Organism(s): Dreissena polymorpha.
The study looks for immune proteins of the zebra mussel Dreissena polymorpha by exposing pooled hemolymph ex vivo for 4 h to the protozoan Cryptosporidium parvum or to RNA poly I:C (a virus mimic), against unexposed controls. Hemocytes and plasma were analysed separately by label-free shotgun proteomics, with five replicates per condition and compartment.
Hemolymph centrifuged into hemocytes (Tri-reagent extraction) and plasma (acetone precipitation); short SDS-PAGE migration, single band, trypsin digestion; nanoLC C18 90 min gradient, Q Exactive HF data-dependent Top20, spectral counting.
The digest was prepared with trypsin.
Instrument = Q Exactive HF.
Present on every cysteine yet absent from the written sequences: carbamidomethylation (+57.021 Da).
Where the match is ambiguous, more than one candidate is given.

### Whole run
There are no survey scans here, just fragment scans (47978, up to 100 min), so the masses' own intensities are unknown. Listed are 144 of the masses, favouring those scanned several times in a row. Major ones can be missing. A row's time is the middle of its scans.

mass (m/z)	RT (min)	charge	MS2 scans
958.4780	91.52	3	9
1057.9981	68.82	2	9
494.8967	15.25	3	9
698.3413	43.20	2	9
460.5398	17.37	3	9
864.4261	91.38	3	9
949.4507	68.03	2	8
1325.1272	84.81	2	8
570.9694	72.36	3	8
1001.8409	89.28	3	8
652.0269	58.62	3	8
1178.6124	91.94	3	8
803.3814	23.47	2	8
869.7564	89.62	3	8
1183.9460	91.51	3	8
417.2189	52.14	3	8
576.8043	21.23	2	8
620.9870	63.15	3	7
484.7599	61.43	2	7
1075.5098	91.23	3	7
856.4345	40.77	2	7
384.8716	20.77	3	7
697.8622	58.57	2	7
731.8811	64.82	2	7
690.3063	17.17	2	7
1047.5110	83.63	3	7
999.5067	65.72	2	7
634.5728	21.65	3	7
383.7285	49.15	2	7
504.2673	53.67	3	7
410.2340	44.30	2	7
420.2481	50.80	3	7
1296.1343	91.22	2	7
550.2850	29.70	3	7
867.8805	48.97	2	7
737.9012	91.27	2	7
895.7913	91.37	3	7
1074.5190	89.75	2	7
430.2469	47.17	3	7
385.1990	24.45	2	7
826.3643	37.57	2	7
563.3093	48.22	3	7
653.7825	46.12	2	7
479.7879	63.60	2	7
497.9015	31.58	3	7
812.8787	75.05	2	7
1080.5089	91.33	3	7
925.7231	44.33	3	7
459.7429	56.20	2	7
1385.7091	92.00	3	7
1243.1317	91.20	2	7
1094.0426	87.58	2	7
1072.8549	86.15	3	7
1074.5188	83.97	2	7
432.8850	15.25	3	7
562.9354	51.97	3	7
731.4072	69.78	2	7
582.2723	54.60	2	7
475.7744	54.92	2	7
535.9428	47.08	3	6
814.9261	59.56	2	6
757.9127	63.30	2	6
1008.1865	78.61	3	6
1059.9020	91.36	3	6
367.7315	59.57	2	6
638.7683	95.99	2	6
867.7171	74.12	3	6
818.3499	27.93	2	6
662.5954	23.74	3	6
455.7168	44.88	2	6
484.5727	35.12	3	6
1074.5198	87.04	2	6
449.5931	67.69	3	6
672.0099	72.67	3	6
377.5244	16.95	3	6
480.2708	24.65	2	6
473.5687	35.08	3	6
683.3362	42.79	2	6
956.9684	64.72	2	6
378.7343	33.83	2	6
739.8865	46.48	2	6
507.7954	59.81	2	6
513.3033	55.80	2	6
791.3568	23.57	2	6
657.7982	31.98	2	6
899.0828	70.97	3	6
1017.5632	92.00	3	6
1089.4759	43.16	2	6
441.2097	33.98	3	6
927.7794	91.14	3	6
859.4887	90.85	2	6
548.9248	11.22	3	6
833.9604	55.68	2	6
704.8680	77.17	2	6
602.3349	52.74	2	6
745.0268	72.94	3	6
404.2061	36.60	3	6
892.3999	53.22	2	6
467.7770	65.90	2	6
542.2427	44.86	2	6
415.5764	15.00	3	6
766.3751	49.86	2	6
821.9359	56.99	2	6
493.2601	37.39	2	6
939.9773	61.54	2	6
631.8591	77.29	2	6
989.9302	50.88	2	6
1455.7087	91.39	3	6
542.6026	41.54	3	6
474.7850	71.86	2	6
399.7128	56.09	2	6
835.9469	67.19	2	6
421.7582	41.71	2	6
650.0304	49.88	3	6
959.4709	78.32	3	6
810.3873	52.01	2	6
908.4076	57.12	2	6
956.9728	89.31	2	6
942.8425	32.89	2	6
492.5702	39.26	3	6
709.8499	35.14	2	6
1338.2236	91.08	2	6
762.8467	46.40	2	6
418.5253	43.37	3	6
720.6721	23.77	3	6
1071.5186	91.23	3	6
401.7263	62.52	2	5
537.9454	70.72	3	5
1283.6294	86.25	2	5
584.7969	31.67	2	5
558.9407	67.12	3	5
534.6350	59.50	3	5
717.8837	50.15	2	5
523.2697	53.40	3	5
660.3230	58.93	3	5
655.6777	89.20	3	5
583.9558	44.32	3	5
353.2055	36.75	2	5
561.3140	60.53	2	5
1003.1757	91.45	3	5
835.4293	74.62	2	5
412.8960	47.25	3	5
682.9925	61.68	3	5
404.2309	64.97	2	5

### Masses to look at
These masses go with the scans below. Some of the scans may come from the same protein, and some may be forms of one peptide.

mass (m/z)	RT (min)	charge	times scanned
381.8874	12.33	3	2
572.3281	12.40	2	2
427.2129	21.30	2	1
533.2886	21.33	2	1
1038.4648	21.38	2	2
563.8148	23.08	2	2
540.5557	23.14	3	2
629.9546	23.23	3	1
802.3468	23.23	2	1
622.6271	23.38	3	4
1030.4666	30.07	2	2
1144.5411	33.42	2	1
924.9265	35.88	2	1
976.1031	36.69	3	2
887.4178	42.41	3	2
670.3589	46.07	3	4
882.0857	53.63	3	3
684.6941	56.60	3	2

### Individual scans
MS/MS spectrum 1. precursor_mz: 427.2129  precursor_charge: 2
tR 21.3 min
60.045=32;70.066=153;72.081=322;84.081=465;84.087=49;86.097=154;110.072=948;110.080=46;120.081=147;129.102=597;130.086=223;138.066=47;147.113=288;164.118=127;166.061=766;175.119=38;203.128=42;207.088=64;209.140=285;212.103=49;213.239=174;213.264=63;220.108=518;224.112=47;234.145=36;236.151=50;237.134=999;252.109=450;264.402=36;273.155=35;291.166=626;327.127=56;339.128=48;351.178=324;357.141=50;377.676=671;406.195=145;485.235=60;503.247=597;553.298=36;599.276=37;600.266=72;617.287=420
Assignment: VHNPDGSK
P(correct): 0.99
Matched peaks: immonium S (60.045); immonium P (70.066); immonium V (72.081); immonium K-NH3 (84.081); immonium H (110.072); y1-H2O (129.102); y1-NH3 (130.086); y1 (147.113); a2 (209.140); internal NP (212.103); internal HN-CO (224.112); y2 (234.145); b2 (237.134); internal HN (252.109); y3-H2O (273.155); y3 (291.166); b3 (351.178); internal PDGS (357.141); y7++ (377.676); y4 (406.195); y5-H2O (485.235); y5 (503.247); y6-H2O (599.276); y6-NH3 (600.266); y6 (617.287)

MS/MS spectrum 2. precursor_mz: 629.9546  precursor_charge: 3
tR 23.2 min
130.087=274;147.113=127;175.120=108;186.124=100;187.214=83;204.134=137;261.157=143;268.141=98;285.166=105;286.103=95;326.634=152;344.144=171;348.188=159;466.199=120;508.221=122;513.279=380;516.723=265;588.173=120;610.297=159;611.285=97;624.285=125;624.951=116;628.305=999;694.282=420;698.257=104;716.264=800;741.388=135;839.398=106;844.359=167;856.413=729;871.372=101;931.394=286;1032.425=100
Assignment: QRLDDLDTSKGECSGGK with a sodium ion in place of a proton (+21.982 Da); the site is not settled
P(correct): 0.90
Matched peaks: y1-NH3 (130.087); y1 (147.113); y2-H2O (186.124); y2 (204.134); y3 (261.157); b2-NH3 (268.141); b2 (285.166); internal LDD (344.144); y4 (348.188); y9++ (466.199); y5 (508.221); b4 (513.279); y10++ (516.723); b5-H2O (610.297); b5-NH3 (611.285); parent-NH3+++ (624.285); b5 (628.305); y7-H2O (698.257); y7 (716.264); b6 (741.388); b7-NH3 (839.398); y8 (844.359); b7 (856.413); b16++ (871.372); y9 (931.394)

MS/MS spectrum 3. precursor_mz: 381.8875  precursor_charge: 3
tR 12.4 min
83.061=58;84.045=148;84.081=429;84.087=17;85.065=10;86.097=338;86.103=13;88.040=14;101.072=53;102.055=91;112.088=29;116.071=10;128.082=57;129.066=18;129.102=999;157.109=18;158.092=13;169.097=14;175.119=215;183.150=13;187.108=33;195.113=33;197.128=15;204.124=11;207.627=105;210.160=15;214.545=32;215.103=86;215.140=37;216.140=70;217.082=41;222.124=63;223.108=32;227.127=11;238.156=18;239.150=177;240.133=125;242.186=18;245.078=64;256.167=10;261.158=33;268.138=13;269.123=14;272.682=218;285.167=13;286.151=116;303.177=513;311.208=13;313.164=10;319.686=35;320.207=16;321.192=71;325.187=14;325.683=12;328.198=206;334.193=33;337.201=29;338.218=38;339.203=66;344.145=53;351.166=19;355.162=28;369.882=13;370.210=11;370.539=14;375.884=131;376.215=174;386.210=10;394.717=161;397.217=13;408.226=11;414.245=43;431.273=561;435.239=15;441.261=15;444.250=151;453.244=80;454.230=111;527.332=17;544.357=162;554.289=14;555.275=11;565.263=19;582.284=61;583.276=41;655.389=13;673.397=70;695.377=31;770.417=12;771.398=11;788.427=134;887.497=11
Assignment: QKVDELKQR
P(correct): 0.99
Matched peaks: immonium E-H2O (84.045); immonium K-NH3 (84.081); immonium L/I (86.097); immonium D (88.040); a1 (101.072); immonium E (102.055); immonium R-NH3 (112.088); y1-H2O (157.109); y1-NH3 (158.092); y1 (175.119); internal VD-CO (187.108); y3-NH3++ (207.627); internal VD (215.103); y3++ (216.140); internal DE-CO (217.082); b4-H2O++ (227.127); b2-H2O (239.150); b2-NH3 (240.133); internal LK (242.186); internal DE (245.078); y4++ (272.682); y2-H2O (285.167); y2-NH3 (286.151); y2 (303.177); y5-H2O++ (328.198); y5++ (337.201); b3-H2O (338.218); b3-NH3 (339.203); internal VDE (344.145); parent-H2O+++ (375.884); parent-NH3+++ (376.215); y6++ (394.717); y3-NH3 (414.245); y3 (431.273); y7++ (444.250); b4-H2O (453.244); b4-NH3 (454.230); y4-NH3 (527.332); y4 (544.357); b5-H2O (582.284); b5-NH3 (583.276); y5-H2O (655.389); y5 (673.397); b6-H2O (695.377); y6-H2O (770.417); y6-NH3 (771.398); y6 (788.427); y7 (887.497)

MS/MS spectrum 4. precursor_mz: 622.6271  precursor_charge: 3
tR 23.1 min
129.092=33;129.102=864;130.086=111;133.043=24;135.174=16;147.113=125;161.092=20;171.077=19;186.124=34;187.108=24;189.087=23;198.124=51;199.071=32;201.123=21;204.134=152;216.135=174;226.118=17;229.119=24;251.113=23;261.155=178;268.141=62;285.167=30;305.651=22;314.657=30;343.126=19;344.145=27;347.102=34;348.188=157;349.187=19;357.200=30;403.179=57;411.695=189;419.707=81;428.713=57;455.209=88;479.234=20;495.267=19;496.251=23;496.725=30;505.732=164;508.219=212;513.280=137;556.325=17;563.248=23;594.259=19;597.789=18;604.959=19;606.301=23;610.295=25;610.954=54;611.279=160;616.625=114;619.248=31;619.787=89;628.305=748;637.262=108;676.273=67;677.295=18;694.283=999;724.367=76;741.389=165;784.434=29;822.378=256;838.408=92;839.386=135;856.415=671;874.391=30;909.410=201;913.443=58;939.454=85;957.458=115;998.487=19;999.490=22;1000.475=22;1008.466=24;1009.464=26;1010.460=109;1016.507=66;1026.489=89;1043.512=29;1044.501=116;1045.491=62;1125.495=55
Relative to scan 2, this peptide measures about 21.98 Da lighter. Shared peaks include that scan's b5, b6, b7, y1, y2, y3, y4 and y5. Moved by the same mass, divided by the ion's charge: that scan's y7 to 694.283, y8 to 822.378, y9 to 909.410, y9++ to 455.209, y10++ to 505.732.
Assignment: QRLDDLDTSKGECSGGK
P(correct): 0.99
Matched peaks: y1-H2O (129.102); y1-NH3 (130.086); immonium C(cam) (133.043); y1 (147.113); internal TS-CO (161.092); internal TS-H2O (171.077); y2-H2O (186.124); y2-NH3 (187.108); internal TS (189.087); internal SK-H2O (198.124); internal LD-CO (201.123); y2 (204.134); internal SK (216.135); internal LD (229.119); y3 (261.155); b2-NH3 (268.141); b2 (285.167); b5-H2O++ (305.651); b5++ (314.657); internal LDD (344.145); internal GEC (347.102); y4 (348.188); y8-NH3++ (403.179); y8++ (411.695); b7-H2O++ (419.707); b7++ (428.713); y9++ (455.209); b8++ (479.234); b4-H2O (495.267); b4-NH3 (496.251); y10-H2O++ (496.725); y10++ (505.732); y5 (508.219); b4 (513.280); y11++ (563.248); b11-H2O++ (606.301); b5-H2O (610.295); b5-NH3 (611.279); parent-H2O+++ (616.625); y6-H2O (619.248); y12++ (619.787); b5 (628.305); y6 (637.262); y7-H2O (676.273); y13++ (677.295); y7 (694.283); b6-NH3 (724.367); b6 (741.389); y8 (822.378); b7-H2O (838.408); b7-NH3 (839.386); b7 (856.415); y9 (909.410); b8-H2O (939.454); b8 (957.458); y10 (1010.460); a9 (1016.507); b9-H2O (1026.489); b9 (1044.501); y11 (1125.495)

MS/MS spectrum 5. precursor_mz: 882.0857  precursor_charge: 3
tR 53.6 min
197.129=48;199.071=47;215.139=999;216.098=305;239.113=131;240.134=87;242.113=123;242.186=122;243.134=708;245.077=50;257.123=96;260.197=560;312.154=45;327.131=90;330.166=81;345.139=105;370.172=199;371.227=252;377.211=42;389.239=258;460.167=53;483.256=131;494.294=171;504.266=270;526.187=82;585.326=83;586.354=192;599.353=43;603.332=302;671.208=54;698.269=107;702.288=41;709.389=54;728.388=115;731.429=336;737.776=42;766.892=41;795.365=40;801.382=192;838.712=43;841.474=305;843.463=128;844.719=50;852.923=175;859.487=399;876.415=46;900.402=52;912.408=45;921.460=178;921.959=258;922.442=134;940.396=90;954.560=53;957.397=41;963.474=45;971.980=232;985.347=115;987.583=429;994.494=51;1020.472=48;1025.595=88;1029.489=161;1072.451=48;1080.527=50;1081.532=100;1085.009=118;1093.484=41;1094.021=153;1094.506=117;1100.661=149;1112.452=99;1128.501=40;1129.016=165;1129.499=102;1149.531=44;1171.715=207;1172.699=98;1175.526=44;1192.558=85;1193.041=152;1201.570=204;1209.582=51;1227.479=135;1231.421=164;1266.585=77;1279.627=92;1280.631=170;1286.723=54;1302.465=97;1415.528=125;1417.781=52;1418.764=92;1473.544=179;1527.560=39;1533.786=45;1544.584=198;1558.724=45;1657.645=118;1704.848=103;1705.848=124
Assignment: LESQEDTHGDDMDALKQKVDELK
P(correct): 0.99
Matched peaks: a2 (215.139); internal SQ (216.098); internal TH (239.113); y2-H2O (242.186); b2 (243.134); internal ED (245.077); y2 (260.197); b3-H2O (312.154); internal ESQ-H2O (327.131); b3 (330.166); internal ESQ (345.139); y3-H2O (371.227); y3 (389.239); internal SQED (460.167); y8++ (494.294); y4 (504.266); y5-H2O (585.326); y10++ (586.354); y5 (603.332); b6 (702.288); y12++ (709.389); y6 (731.429); y13++ (766.892); y7-H2O (841.474); y15++ (852.923); y7 (859.487); parent-NH3+++ (876.415); a8 (912.408); y16++ (921.460); y16++ M+1 (921.959); b8 (940.396); b17++ (957.397); y17-NH3++ (963.474); y17++ (971.980); y8 (987.583); y18-H2O++ (1020.472); y18++ (1029.489); y19-H2O++ (1085.009); y19++ (1094.021); y9 (1100.661); b10 (1112.452); b20++ (1128.501); y20-NH3++ (1149.531); y10 (1171.715); y21-H2O++ (1192.558); b21++ (1193.041); y21++ (1201.570); b11 (1227.479); y11 (1286.723); y12 (1417.781); b13 (1473.544); b14-NH3 (1527.560); b14 (1544.584); b15 (1657.645); y15 (1704.848); y15 M+1 (1705.848)

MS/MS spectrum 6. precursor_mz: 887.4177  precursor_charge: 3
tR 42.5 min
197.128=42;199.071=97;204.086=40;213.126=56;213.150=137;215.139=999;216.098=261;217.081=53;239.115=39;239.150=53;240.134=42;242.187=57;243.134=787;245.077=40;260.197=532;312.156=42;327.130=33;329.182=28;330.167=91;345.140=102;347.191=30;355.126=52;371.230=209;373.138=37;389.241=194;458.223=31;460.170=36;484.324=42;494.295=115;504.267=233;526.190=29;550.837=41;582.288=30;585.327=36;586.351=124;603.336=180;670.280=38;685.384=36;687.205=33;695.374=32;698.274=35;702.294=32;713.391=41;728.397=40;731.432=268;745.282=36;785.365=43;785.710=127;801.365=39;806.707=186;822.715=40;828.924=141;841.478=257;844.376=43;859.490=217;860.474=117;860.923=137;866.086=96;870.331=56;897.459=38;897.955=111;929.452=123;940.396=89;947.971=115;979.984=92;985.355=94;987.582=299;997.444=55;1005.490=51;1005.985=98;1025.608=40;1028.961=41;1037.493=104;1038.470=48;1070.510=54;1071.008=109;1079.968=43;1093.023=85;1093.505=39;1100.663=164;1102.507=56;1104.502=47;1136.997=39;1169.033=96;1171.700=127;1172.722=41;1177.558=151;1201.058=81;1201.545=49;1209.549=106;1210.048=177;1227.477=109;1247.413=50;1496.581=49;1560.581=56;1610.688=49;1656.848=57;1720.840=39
Relative to scan 5, the neutral mass is about 16.00 Da heavier. Shared peaks include that scan's y5, y6, y7, y8, y8++, y9, y10 and y10++. Moved by the same mass, divided by the ion's charge: scan 5's b14 to 1560.581, y15 to 1720.840, y15++ to 860.923, y16++ to 929.452, y17++ to 979.984.
Assignment: LESQEDTHGDDM[Oxidation]DALKQKVDELK
P(correct): 0.99
Matched peaks: internal ES-H2O (199.071); a2 (215.139); internal SQ (216.098); internal ES (217.081); internal TH (239.115); y2-H2O (242.187); b2 (243.134); internal ED (245.077); y2 (260.197); b3-H2O (312.156); internal ESQ-H2O (327.130); b3 (330.167); internal ESQ (345.140); internal QED-H2O (355.126); y3-H2O (371.230); internal QED (373.138); y3 (389.241); b4 (458.223); internal SQED (460.170); internal KQKV (484.324); y8++ (494.295); y4 (504.267); y9++ (550.837); y5-H2O (585.327); y10++ (586.351); y5 (603.336); b6 (702.294); y6 (731.432); b13++ (745.282); y21+++ (806.707); y15-CH4SO++ (828.924); y7-H2O (841.478); y7 (859.490); y15++ (860.923); parent-CH4SO+++ (866.086); y16-CH4SO++ (897.459); y16++ (929.452); b8 (940.396); y17++ (979.984); y8 (987.582); y18-CH4SO++ (1005.490); y18-CH4SO++ M+1 (1005.985); y18++ (1037.493); y19-NH3++ (1093.505); y9 (1100.663); y10 (1171.700); y21-CH4SO++ (1177.558); y21-NH3++ (1201.058); y21++ (1209.549); y21++ M+1 (1210.048); b11 (1227.477); b14-CH4SO (1496.581); b14 (1560.581); y15-CH4SO (1656.848); y15 (1720.840)

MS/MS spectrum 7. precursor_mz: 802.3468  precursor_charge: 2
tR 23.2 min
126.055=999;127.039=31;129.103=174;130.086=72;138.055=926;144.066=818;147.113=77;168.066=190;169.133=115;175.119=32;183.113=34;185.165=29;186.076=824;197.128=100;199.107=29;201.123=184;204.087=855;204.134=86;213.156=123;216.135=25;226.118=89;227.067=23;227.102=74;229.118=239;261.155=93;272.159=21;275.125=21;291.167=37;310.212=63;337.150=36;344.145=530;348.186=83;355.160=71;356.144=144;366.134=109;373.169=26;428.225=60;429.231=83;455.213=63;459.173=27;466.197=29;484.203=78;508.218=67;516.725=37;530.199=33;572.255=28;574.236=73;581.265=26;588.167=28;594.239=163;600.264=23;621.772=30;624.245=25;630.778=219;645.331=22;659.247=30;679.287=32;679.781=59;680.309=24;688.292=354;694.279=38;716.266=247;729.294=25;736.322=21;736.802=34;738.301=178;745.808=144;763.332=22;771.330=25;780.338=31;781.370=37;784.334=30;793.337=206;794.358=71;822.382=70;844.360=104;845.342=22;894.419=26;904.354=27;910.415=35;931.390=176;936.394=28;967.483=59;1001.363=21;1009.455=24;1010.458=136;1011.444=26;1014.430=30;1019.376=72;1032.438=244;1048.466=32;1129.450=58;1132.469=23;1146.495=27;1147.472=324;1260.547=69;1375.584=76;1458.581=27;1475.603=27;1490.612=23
Relative to scan 2, the neutral mass is about 284.16 Da lighter. Shared peaks include scan 2's y3, y4, y5, y7, y8, y9, y9++ and y10++. Shifted by that mass, divided by the ion's charge: that scan's b4 to 229.118 (b2 here), b5 to 344.145 (b3 here), b7 to 572.255 (b5 here), b16++ to 729.294 (b14++ here).
Assignment: LDDLDTSKGECSGGK and a sodium ion in place of a proton (+21.982 Da), position not fixed by the fragments
P(correct): 0.90
Matched peaks: y1-H2O (129.103); y1-NH3 (130.086); y1 (147.113); a2 (201.123); y2 (204.134); b2 (229.118); y3 (261.155); internal KGE[Cation:Na] (337.150); b3 (344.145); y4 (348.186); internal DDLD (459.173); y9++ (466.197); y5 (508.218); y10++ (516.725); b5 (572.255); y11++ (574.236); y12-H2O++ (621.772); y12++ (630.778); y6 (659.247); y13-H2O++ (679.287); y13-NH3++ (679.781); y13++ (688.292); y7 (716.266); b14++ (729.294); y14-H2O++ (736.802); y14++ (745.808); parent-H2O++ (793.337); y8 (844.360); y9 (931.390); y10-H2O (1014.430); y10 (1032.438); y11-H2O (1129.450); y11 (1147.472); y12 (1260.547); y13 (1375.584); y14 (1490.612)

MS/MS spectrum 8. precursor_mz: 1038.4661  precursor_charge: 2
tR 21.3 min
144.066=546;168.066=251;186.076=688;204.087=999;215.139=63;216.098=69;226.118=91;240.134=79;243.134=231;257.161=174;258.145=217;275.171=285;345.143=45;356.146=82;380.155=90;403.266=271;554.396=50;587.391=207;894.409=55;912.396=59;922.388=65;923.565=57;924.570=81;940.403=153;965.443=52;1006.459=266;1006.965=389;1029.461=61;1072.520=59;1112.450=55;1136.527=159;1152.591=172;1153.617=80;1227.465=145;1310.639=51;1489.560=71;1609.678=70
Relative to scan 6, the neutral mass is about 584.31 Da lighter. Recurring here: scan 6's b2, b8 and b11. Moved by the same mass: that scan's y7 to 275.171 (y2 here), y8 to 403.266 (y3 here), y10 to 587.391 (y5 here), y15 to 1136.527 (y10 here).
Assignment: LESQEDTHGDDM[Oxidation]DALKQK
P(correct): 0.90
Matched peaks: a2 (215.139); b2 (243.134); y2-H2O (257.161); y2-NH3 (258.145); y2 (275.171); internal ESQ (345.143); y3 (403.266); y5 (587.391); b8-H2O (922.388); b8 (940.403); parent-CH4SO++ (1006.459); parent-CH4SO++ M+1 (1006.965); parent-H2O++ (1029.461); b10 (1112.450); y10 (1136.527); b11 (1227.465); y12-CH4SO (1310.639); b13 (1489.560)

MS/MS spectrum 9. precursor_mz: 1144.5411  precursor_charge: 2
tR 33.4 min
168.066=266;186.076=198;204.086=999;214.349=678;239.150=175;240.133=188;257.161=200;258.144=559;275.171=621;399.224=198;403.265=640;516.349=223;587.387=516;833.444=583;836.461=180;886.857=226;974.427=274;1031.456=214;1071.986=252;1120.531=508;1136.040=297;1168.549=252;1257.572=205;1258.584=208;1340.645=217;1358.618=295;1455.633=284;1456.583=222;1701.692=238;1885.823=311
Compared with scan 8, this peptide measures about 212.15 Da heavier. The peaks in common include that scan's y2, y3 and y5. Moved by the same mass: scan 8's b13 to 1701.692 (b15 here).
Assignment: VKLESQ[Deamidated]EDTHGDDMDALKQK
P(correct): 0.80
Matched peaks: y2-H2O (257.161); y2-NH3 (258.144); y2 (275.171); y3 (403.265); y4 (516.349); y5 (587.387); y7 (833.444); b16++ (886.857); y17++ (974.427); y10 (1120.531); parent-NH3++ (1136.040); b10 (1168.549); y11 (1257.572); y11 M+1 (1258.584); y12-H2O (1340.645); y12 (1358.618); b13 (1455.633); b15 (1701.692); b17 (1885.823)

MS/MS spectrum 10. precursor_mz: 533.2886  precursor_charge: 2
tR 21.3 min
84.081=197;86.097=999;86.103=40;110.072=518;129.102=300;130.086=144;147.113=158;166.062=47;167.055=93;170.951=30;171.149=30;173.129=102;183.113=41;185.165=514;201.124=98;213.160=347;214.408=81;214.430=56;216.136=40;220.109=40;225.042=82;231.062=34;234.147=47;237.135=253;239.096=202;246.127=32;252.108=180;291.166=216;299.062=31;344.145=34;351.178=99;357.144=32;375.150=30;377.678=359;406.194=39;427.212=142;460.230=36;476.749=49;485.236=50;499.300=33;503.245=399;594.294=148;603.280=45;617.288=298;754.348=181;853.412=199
Against scan 1, the neutral mass is about 212.15 Da heavier. Shared peaks include scan 1's y1, y2, y3, y4, y5, y6 and y7++.
Assignment: IVVHNPDGSK
P(correct): 0.99
Matched peaks: immonium K-NH3 (84.081); immonium L/I (86.097); immonium H (110.072); y1-H2O (129.102); y1-NH3 (130.086); y1 (147.113); a2 (185.165); b2 (213.160); y2-H2O (216.136); y2 (234.147); internal VH (237.135); internal HN (252.108); y3 (291.166); internal VHN (351.178); y7++ (377.678); y4 (406.194); y8++ (427.212); b9++ (460.230); y9++ (476.749); y5-H2O (485.236); y5 (503.245); y6 (617.288); y7 (754.348); y8 (853.412)

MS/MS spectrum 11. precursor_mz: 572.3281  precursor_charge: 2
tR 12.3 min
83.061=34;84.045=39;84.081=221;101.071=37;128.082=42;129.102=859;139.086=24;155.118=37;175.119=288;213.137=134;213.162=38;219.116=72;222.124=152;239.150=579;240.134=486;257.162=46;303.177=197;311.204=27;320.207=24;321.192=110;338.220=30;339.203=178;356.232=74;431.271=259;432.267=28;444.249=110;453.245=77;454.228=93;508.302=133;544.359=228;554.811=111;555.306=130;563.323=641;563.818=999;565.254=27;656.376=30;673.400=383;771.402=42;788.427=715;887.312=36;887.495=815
The same neutral mass as scan 3, in a different charge state and at about the same time. Shared peaks include scan 3's y1, y2, y3, y4, y5, y6, y7 and y7++.
Assignment: QKVDELKQR
P(correct): 0.99
Matched peaks: immonium E-H2O (84.045); immonium K-NH3 (84.081); a1 (101.071); y1 (175.119); b2-H2O (239.150); b2-NH3 (240.134); b2 (257.162); y2 (303.177); b3-H2O (338.220); b3-NH3 (339.203); b3 (356.232); y3 (431.271); y7++ (444.249); b4-H2O (453.245); b4-NH3 (454.228); y8++ (508.302); y4 (544.359); parent-H2O++ (563.323); parent-NH3++ (563.818); y5-NH3 (656.376); y5 (673.400); y6-NH3 (771.402); y6 (788.427); y7 (887.495)

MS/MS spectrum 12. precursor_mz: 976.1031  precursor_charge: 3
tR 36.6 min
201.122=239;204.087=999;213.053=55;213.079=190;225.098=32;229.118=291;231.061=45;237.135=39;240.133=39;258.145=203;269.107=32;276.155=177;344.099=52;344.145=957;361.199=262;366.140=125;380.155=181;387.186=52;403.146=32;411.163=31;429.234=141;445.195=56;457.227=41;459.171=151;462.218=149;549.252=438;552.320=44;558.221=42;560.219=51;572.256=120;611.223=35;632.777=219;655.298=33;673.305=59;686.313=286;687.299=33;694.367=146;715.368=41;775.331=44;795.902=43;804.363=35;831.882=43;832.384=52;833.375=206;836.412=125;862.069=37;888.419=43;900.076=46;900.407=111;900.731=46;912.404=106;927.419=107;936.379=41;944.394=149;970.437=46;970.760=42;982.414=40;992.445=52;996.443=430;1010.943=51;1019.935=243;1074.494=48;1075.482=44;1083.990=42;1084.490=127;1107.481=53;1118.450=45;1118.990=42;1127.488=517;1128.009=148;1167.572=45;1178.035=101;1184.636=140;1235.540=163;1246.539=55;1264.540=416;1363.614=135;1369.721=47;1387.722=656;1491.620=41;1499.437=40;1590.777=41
Relative to scan 7, this peptide measures about 1322.61 Da heavier. Shared peaks include that scan's b2, b3 and b5. Moved by the same mass, divided by the ion's charge: scan 7's y10++ to 1178.035 (y21++ here), y11++ to 1235.540 (y22++ here).
Assignment: LDDLDTSKGECSGGKVHMYFHSGEEK
P(correct): 0.99
Matched peaks: a2 (201.122); internal HS (225.098); b2 (229.118); internal DD (231.061); internal VH (237.135); y2-H2O (258.145); internal HM (269.107); y2 (276.155); b3 (344.145); y3-H2O (387.186); internal SGEE (403.146); internal HSGE (411.163); a4 (429.234); y4-NH3 (445.195); b4 (457.227); internal DDLD (459.171); y4 (462.218); y5 (549.252); b5 (572.256); y10++ (632.777); b6-H2O (655.298); b6 (673.305); y6 (686.313); b16++ (831.882); b16++ M+1 (832.384); y7 (833.375); b8 (888.419); b17++ (900.407); parent-NH3+++ (970.437); y17-H2O++ (982.414); y8 (996.443); y18-H2O++ (1010.943); y18++ (1019.935); b10 (1074.494); y19-NH3++ (1075.482); y19++ (1083.990); y20-NH3++ (1118.990); y9 (1127.488); y21++ (1178.035); y22++ (1235.540); y10-H2O (1246.539); y10 (1264.540); y11 (1363.614)

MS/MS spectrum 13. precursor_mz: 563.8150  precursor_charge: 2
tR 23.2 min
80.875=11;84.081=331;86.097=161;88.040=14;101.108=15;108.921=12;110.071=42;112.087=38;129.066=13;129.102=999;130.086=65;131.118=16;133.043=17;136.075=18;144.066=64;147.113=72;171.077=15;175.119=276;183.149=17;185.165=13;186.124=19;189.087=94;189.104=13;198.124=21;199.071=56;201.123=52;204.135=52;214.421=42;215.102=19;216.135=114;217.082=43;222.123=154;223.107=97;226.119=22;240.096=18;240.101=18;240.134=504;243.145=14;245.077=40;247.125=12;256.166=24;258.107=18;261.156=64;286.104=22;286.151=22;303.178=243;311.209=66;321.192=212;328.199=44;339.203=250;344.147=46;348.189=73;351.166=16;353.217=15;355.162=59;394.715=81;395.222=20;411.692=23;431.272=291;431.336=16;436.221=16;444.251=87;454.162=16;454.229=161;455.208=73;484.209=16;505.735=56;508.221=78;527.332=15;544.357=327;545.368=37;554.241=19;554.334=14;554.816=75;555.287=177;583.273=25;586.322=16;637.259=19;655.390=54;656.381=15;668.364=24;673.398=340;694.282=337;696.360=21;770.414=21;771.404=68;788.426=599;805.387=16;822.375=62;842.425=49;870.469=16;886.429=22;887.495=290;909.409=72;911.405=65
Relative to scan 3, this peptide measures about 17.03 Da lighter. Recurring here: that scan's y2, y3, y4, y5, y6, y6++, y7 and y7++.
Assignment: [Gln->pyro-Glu]-QKVDELKQR
P(correct): 0.99
Matched peaks: immonium K-NH3 (84.081); immonium L/I (86.097); immonium D (88.040); immonium K (101.108); immonium R-NH3 (112.087); y1 (175.119); internal VD (215.102); internal DE-CO (217.082); b2-H2O (222.123); b2-NH3 (223.107); b2 (240.134); internal DE (245.077); y2-NH3 (286.151); y2 (303.178); a3 (311.209); b3-H2O (321.192); y5-H2O++ (328.199); b3 (339.203); internal VDE (344.147); y6++ (394.715); y3 (431.272); b4-H2O (436.221); y7++ (444.251); b4 (454.229); y4-NH3 (527.332); y4 (544.357); b5 (583.273); y5-H2O (655.390); a6 (668.364); y5 (673.398); b6 (696.360); y6-H2O (770.414); y6-NH3 (771.404); y6 (788.426); y7-NH3 (870.469); y7 (887.495)

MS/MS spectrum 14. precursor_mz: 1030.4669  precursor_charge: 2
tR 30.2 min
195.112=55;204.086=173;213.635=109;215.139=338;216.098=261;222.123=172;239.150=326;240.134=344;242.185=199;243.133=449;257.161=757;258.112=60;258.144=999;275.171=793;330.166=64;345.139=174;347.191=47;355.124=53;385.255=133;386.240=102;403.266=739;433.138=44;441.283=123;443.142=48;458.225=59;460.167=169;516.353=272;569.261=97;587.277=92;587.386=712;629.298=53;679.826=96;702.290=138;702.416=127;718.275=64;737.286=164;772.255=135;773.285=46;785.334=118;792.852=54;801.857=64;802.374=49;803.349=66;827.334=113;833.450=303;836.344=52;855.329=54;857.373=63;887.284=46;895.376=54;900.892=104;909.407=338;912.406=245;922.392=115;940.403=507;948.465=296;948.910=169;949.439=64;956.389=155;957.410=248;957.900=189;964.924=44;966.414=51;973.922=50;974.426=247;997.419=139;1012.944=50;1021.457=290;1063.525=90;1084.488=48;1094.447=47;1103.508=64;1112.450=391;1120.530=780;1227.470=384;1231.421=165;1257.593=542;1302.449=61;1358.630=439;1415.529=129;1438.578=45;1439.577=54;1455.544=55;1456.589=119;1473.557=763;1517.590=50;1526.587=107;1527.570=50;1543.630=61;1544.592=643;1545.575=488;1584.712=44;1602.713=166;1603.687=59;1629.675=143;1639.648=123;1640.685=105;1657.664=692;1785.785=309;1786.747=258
Against scan 8, the neutral mass is about 16.00 Da lighter. The peaks in common include scan 8's b2, b8, b10, b11, y2, y3 and y5. Moved by the same mass: that scan's b13 to 1473.557, y10 to 1120.530.
Assignment: LESQEDTHGDDMDALKQK
P(correct): 0.99
Matched peaks: a2 (215.139); internal SQ (216.098); internal LK (242.185); b2 (243.133); y2-H2O (257.161); y2-NH3 (258.144); y2 (275.171); b3 (330.166); internal ESQ (345.139); y3-H2O (385.255); y3-NH3 (386.240); y3 (403.266); internal DMDA (433.138); internal ALKQ (441.283); b4 (458.225); internal SQED (460.167); y4 (516.353); b5-H2O (569.261); b5 (587.277); y5 (587.386); y11++ (629.298); y12++ (679.826); b6 (702.290); y6 (702.416); b13++ (737.286); b7-H2O (785.334); y14-H2O++ (792.852); y14++ (801.857); b7 (803.349); y7 (833.450); y15-NH3++ (857.373); y16-NH3++ (900.892); y16++ (909.407); a8 (912.406); b8-H2O (922.392); b8 (940.403); y8 (948.465); b17-NH3++ (948.910); b17++ (957.410); y17-H2O++ (964.924); y17++ (973.922); b9 (997.419); parent-H2O++ (1021.457); y9 (1063.525); b10-H2O (1094.447); y10-NH3 (1103.508); b10 (1112.450); y10 (1120.530); b11 (1227.470); y11 (1257.593); y12 (1358.630); b13-H2O (1455.544); b13 (1473.557); b14-H2O (1526.587); b14-NH3 (1527.570); b14 (1544.592); y14-H2O (1584.712); y14 (1602.713); a15 (1629.675); b15-H2O (1639.648); b15 (1657.664); b16 (1785.785)

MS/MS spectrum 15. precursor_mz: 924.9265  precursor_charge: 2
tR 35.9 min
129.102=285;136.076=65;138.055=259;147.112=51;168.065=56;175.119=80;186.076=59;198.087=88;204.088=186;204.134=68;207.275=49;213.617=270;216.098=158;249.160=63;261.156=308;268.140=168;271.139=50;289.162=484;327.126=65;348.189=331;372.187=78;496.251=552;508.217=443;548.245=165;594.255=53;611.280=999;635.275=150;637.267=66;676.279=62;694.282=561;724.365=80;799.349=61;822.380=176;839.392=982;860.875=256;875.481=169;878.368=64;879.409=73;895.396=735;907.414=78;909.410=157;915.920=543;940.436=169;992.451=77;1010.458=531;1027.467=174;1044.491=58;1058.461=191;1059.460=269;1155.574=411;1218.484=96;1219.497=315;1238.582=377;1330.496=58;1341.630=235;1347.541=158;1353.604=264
Compared with scan 4, the neutral mass is about 17.02 Da lighter. The peaks in common include scan 4's y3, y4, y5, y6, y7, y8, y9 and y10. Shifted by that mass: that scan's b2 to 268.140, b4 to 496.251, b5 to 611.280, b6 to 724.365, b7 to 839.392.
Assignment: [Gln->pyro-Glu]-QRLDDLDTSKGECSGGK
P(correct): 0.99
Matched peaks: y1-H2O (129.102); y1 (147.112); y2 (204.134); y3 (261.156); b2 (268.140); y4 (348.189); b4 (496.251); y5 (508.217); b5-NH3 (594.255); b5 (611.280); y6 (637.267); y7-H2O (676.279); y7 (694.282); b6 (724.365); y8 (822.380); b7 (839.392); y9 (909.410); parent-H2O++ (915.920); b8 (940.436); y10-H2O (992.451); y10 (1010.458); b9 (1027.467); b10 (1155.574); y12 (1238.582); b12 (1341.630); y13 (1353.604)

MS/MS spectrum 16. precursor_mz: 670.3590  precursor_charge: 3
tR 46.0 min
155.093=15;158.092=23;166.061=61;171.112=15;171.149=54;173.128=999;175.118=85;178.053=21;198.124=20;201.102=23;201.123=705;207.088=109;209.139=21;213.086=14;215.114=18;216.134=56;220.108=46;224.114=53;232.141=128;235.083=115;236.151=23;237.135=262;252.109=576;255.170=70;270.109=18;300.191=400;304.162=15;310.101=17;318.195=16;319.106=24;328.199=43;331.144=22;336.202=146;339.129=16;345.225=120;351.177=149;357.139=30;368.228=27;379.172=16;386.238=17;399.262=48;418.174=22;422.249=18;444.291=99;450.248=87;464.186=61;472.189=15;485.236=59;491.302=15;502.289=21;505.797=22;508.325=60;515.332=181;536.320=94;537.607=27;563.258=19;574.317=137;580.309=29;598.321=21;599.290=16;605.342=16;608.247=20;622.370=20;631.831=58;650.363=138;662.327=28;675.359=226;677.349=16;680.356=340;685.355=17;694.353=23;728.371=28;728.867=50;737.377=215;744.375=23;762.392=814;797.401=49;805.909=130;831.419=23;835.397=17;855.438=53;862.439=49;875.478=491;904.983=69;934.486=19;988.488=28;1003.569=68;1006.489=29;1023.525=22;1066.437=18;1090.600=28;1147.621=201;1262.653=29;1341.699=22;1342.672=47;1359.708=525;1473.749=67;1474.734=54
Assignment: SIVVHNPDGSKLSCAVIGR
P(correct): 0.99
Matched peaks: y1-NH3 (158.092); internal AV (171.112); a2 (173.128); y1 (175.118); internal SK-H2O (198.124); b2 (201.123); internal VH-CO (209.139); internal PD (213.086); y2-NH3 (215.114); internal SK (216.134); internal HN-CO (224.114); y2 (232.141); internal VH (237.135); internal HN (252.109); internal PDG (270.109); b3 (300.191); internal SCA (319.106); y3-NH3 (328.199); internal CAV (331.144); internal VVH (336.202); y3 (345.225); internal VHN (351.177); internal PDGS (357.139); internal GSKL (386.238); b4 (399.262); internal SCAV (418.174); y4 (444.291); internal VVHN (450.248); internal HNPD (464.186); internal PDGSK (485.236); y9++ (502.289); a5 (508.325); y5 (515.332); b5 (536.320); y11++ (574.317); internal PDGSKL (598.321); a6 (622.370); y12++ (631.831); b6 (650.363); y6 (675.359); y13++ (680.356); y14-H2O++ (728.371); y14-NH3++ (728.867); y14++ (737.377); y7-H2O (744.375); y7 (762.392); y15-NH3++ (797.401); y15++ (805.909); y16++ (855.438); b8 (862.439); y8 (875.478); y17++ (904.983); b10-H2O (988.488); y9 (1003.569); b10 (1006.489); y10 (1090.600); y11 (1147.621); y12 (1262.653); y13-H2O (1341.699); y13-NH3 (1342.672); y13 (1359.708); y14 (1473.749)

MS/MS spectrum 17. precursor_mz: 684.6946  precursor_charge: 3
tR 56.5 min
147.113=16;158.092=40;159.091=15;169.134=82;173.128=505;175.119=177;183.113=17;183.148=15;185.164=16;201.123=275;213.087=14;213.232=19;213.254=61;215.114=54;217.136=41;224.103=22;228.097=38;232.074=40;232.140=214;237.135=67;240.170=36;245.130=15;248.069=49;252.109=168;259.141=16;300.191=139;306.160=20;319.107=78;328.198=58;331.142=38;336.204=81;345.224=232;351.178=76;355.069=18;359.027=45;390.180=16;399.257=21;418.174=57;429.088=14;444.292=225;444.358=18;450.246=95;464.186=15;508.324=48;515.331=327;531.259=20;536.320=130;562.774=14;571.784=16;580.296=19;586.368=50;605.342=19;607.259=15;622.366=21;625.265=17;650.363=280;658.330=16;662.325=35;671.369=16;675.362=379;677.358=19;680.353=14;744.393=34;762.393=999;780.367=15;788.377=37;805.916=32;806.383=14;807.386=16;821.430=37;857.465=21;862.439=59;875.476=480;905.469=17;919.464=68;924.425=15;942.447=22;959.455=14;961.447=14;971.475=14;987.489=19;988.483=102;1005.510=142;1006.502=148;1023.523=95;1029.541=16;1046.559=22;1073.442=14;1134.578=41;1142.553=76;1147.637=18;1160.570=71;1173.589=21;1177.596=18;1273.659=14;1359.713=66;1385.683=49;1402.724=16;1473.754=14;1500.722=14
Against scan 16, the neutral mass is about 43.01 Da heavier. Recurring here: that scan's y1, y2, y3, y4, y5, y6, y7 and y8.
Assignment: SIVVHNPDGSK[Carbamyl]LSCAVIGR
P(correct): 0.90
Matched peaks: y1-NH3 (158.092); a2 (173.128); y1 (175.119); b2-H2O (183.113); b2 (201.123); internal PD (213.087); y2-NH3 (215.114); internal CA (232.074); y2 (232.140); internal VH (237.135); internal SC (248.069); internal HN (252.109); internal SK[Carbamyl] (259.141); b3 (300.191); internal SCA (319.107); y3-NH3 (328.198); internal CAV (331.142); internal VVH (336.204); y3 (345.224); internal VHN (351.178); b4 (399.257); internal SCAV (418.174); y4 (444.292); internal VVHN (450.246); internal HNPD (464.186); a5 (508.324); y5 (515.331); b5 (536.320); b11-H2O++ (580.296); a6 (622.366); b6 (650.363); y6-NH3 (658.330); y6 (675.362); b13-H2O++ (680.353); y7 (762.393); y8-H2O (857.465); b8 (862.439); y8 (875.476); b9 (919.464); b10-H2O (988.483); b10 (1006.502); y9-NH3 (1029.541); b11-NH3 (1160.570); b11 (1177.596); b12-NH3 (1273.659); b13-H2O (1359.713); y13-NH3 (1385.683)

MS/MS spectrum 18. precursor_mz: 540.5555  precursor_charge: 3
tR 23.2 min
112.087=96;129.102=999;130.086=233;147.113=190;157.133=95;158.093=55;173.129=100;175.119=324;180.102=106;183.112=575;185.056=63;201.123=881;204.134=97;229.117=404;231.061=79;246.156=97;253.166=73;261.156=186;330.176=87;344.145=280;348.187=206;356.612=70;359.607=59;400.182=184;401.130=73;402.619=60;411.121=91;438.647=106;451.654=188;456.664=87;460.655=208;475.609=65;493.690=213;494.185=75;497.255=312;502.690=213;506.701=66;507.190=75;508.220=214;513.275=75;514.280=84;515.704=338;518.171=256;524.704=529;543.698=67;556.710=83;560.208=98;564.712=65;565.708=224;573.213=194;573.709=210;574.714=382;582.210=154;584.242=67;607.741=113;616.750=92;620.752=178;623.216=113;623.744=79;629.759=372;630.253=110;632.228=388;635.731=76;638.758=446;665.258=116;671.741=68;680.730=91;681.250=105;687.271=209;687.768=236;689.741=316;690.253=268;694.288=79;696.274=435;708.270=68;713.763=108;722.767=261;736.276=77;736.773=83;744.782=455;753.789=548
Relative to scan 7, the neutral mass is about 15.97 Da heavier. The peaks in common include scan 7's b2, b3, y1, y2, y3, y4 and y5. Moved by the same mass, divided by the ion's charge: that scan's y10++ to 524.704, y11++ to 582.210, y12++ to 638.758, y13++ to 696.274, y14++ to 753.789.
Assignment: LDDLDTSKGECSGGK + a calcium ion in place of two protons (+37.947 Da) (site open)
P(correct): 0.90
Matched peaks: y1-H2O (129.102); y1-NH3 (130.086); y1 (147.113); a2 (201.123); y2 (204.134); b2 (229.117); internal DD (231.061); y3 (261.156); y4-H2O (330.176); b3 (344.145); y4 (348.187); y5 (508.220); y10-H2O++ (515.704); y10++ (524.704); y11-H2O++ (573.213); y11-NH3++ (573.709); y11++ (582.210); y12-H2O++ (629.759); y12-NH3++ (630.253); y12++ (638.758); b12-NH3++ (671.741); y13-H2O++ (687.271); y13-NH3++ (687.768); y13++ (696.274); y14-H2O++ (744.782); y14++ (753.789)

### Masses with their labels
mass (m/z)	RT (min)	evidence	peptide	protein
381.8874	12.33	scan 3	QKVDELKQR	Superoxide dismutase copper/zinc binding domain-containing protein (A0A9D4JL19)
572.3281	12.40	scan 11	QKVDELKQR	Superoxide dismutase copper/zinc binding domain-containing protein (A0A9D4JL19)
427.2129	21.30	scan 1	VHNPDGSK	Superoxide dismutase copper/zinc binding domain-containing protein (A0A9D4JL19)
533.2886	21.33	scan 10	IVVHNPDGSK	Superoxide dismutase copper/zinc binding domain-containing protein (A0A9D4JL19)
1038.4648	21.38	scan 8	LESQEDTHGDDM[Oxidation]DALKQK	Superoxide dismutase copper/zinc binding domain-containing protein (A0A9D4JL19)
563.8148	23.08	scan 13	[Gln->pyro-Glu]-QKVDELKQR	Superoxide dismutase copper/zinc binding domain-containing protein (A0A9D4JL19)
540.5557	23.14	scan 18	LDDLDTSKGECSGGK and a calcium ion in place of two protons (+37.947 Da), position not fixed by the fragments	Superoxide dismutase copper/zinc binding domain-containing protein (A0A9D4JL19)
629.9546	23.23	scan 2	QRLDDLDTSKGECSGGK plus a sodium ion in place of a proton (+21.982 Da), site not determined	Superoxide dismutase copper/zinc binding domain-containing protein (A0A9D4JL19)
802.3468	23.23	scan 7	LDDLDTSKGECSGGK, carrying a sodium ion in place of a proton (+21.982 Da) at an undetermined site	Superoxide dismutase copper/zinc binding domain-containing protein (A0A9D4JL19)
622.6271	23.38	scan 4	QRLDDLDTSKGECSGGK	Superoxide dismutase copper/zinc binding domain-containing protein (A0A9D4JL19)
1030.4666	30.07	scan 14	LESQEDTHGDDMDALKQK	Superoxide dismutase copper/zinc binding domain-containing protein (A0A9D4JL19)
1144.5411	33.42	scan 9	VKLESQ[Deamidated]EDTHGDDMDALKQK (uncertain)	Superoxide dismutase copper/zinc binding domain-containing protein (A0A9D4JL19), if the peptide is right
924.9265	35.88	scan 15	[Gln->pyro-Glu]-QRLDDLDTSKGECSGGK	Superoxide dismutase copper/zinc binding domain-containing protein (A0A9D4JL19)
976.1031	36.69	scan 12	LDDLDTSKGECSGGKVHMYFHSGEEK	Superoxide dismutase copper/zinc binding domain-containing protein (A0A9D4JL19)
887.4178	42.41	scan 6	LESQEDTHGDDM[Oxidation]DALKQKVDELK	Superoxide dismutase copper/zinc binding domain-containing protein (A0A9D4JL19)
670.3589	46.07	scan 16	SIVVHNPDGSKLSCAVIGR	Superoxide dismutase copper/zinc binding domain-containing protein (A0A9D4JL19)
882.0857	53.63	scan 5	LESQEDTHGDDMDALKQKVDELK	Superoxide dismutase copper/zinc binding domain-containing protein (A0A9D4JL19)
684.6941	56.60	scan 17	SIVVHNPDGSK[Carbamyl]LSCAVIGR	Superoxide dismutase copper/zinc binding domain-containing protein (A0A9D4JL19)

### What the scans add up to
- Scans 1, 2, 3, 4, 5, 6, 7, 8, 10, 11, 12, 13, 14, 15, 16, 17 and 18: 9 peptides of Superoxide dismutase copper/zinc binding domain-containing protein (DPMN_117744, A0A9D4JL19). These scans cover residues 38-88 and 223-241 of its 268 residues. Scan 9 may belong here too.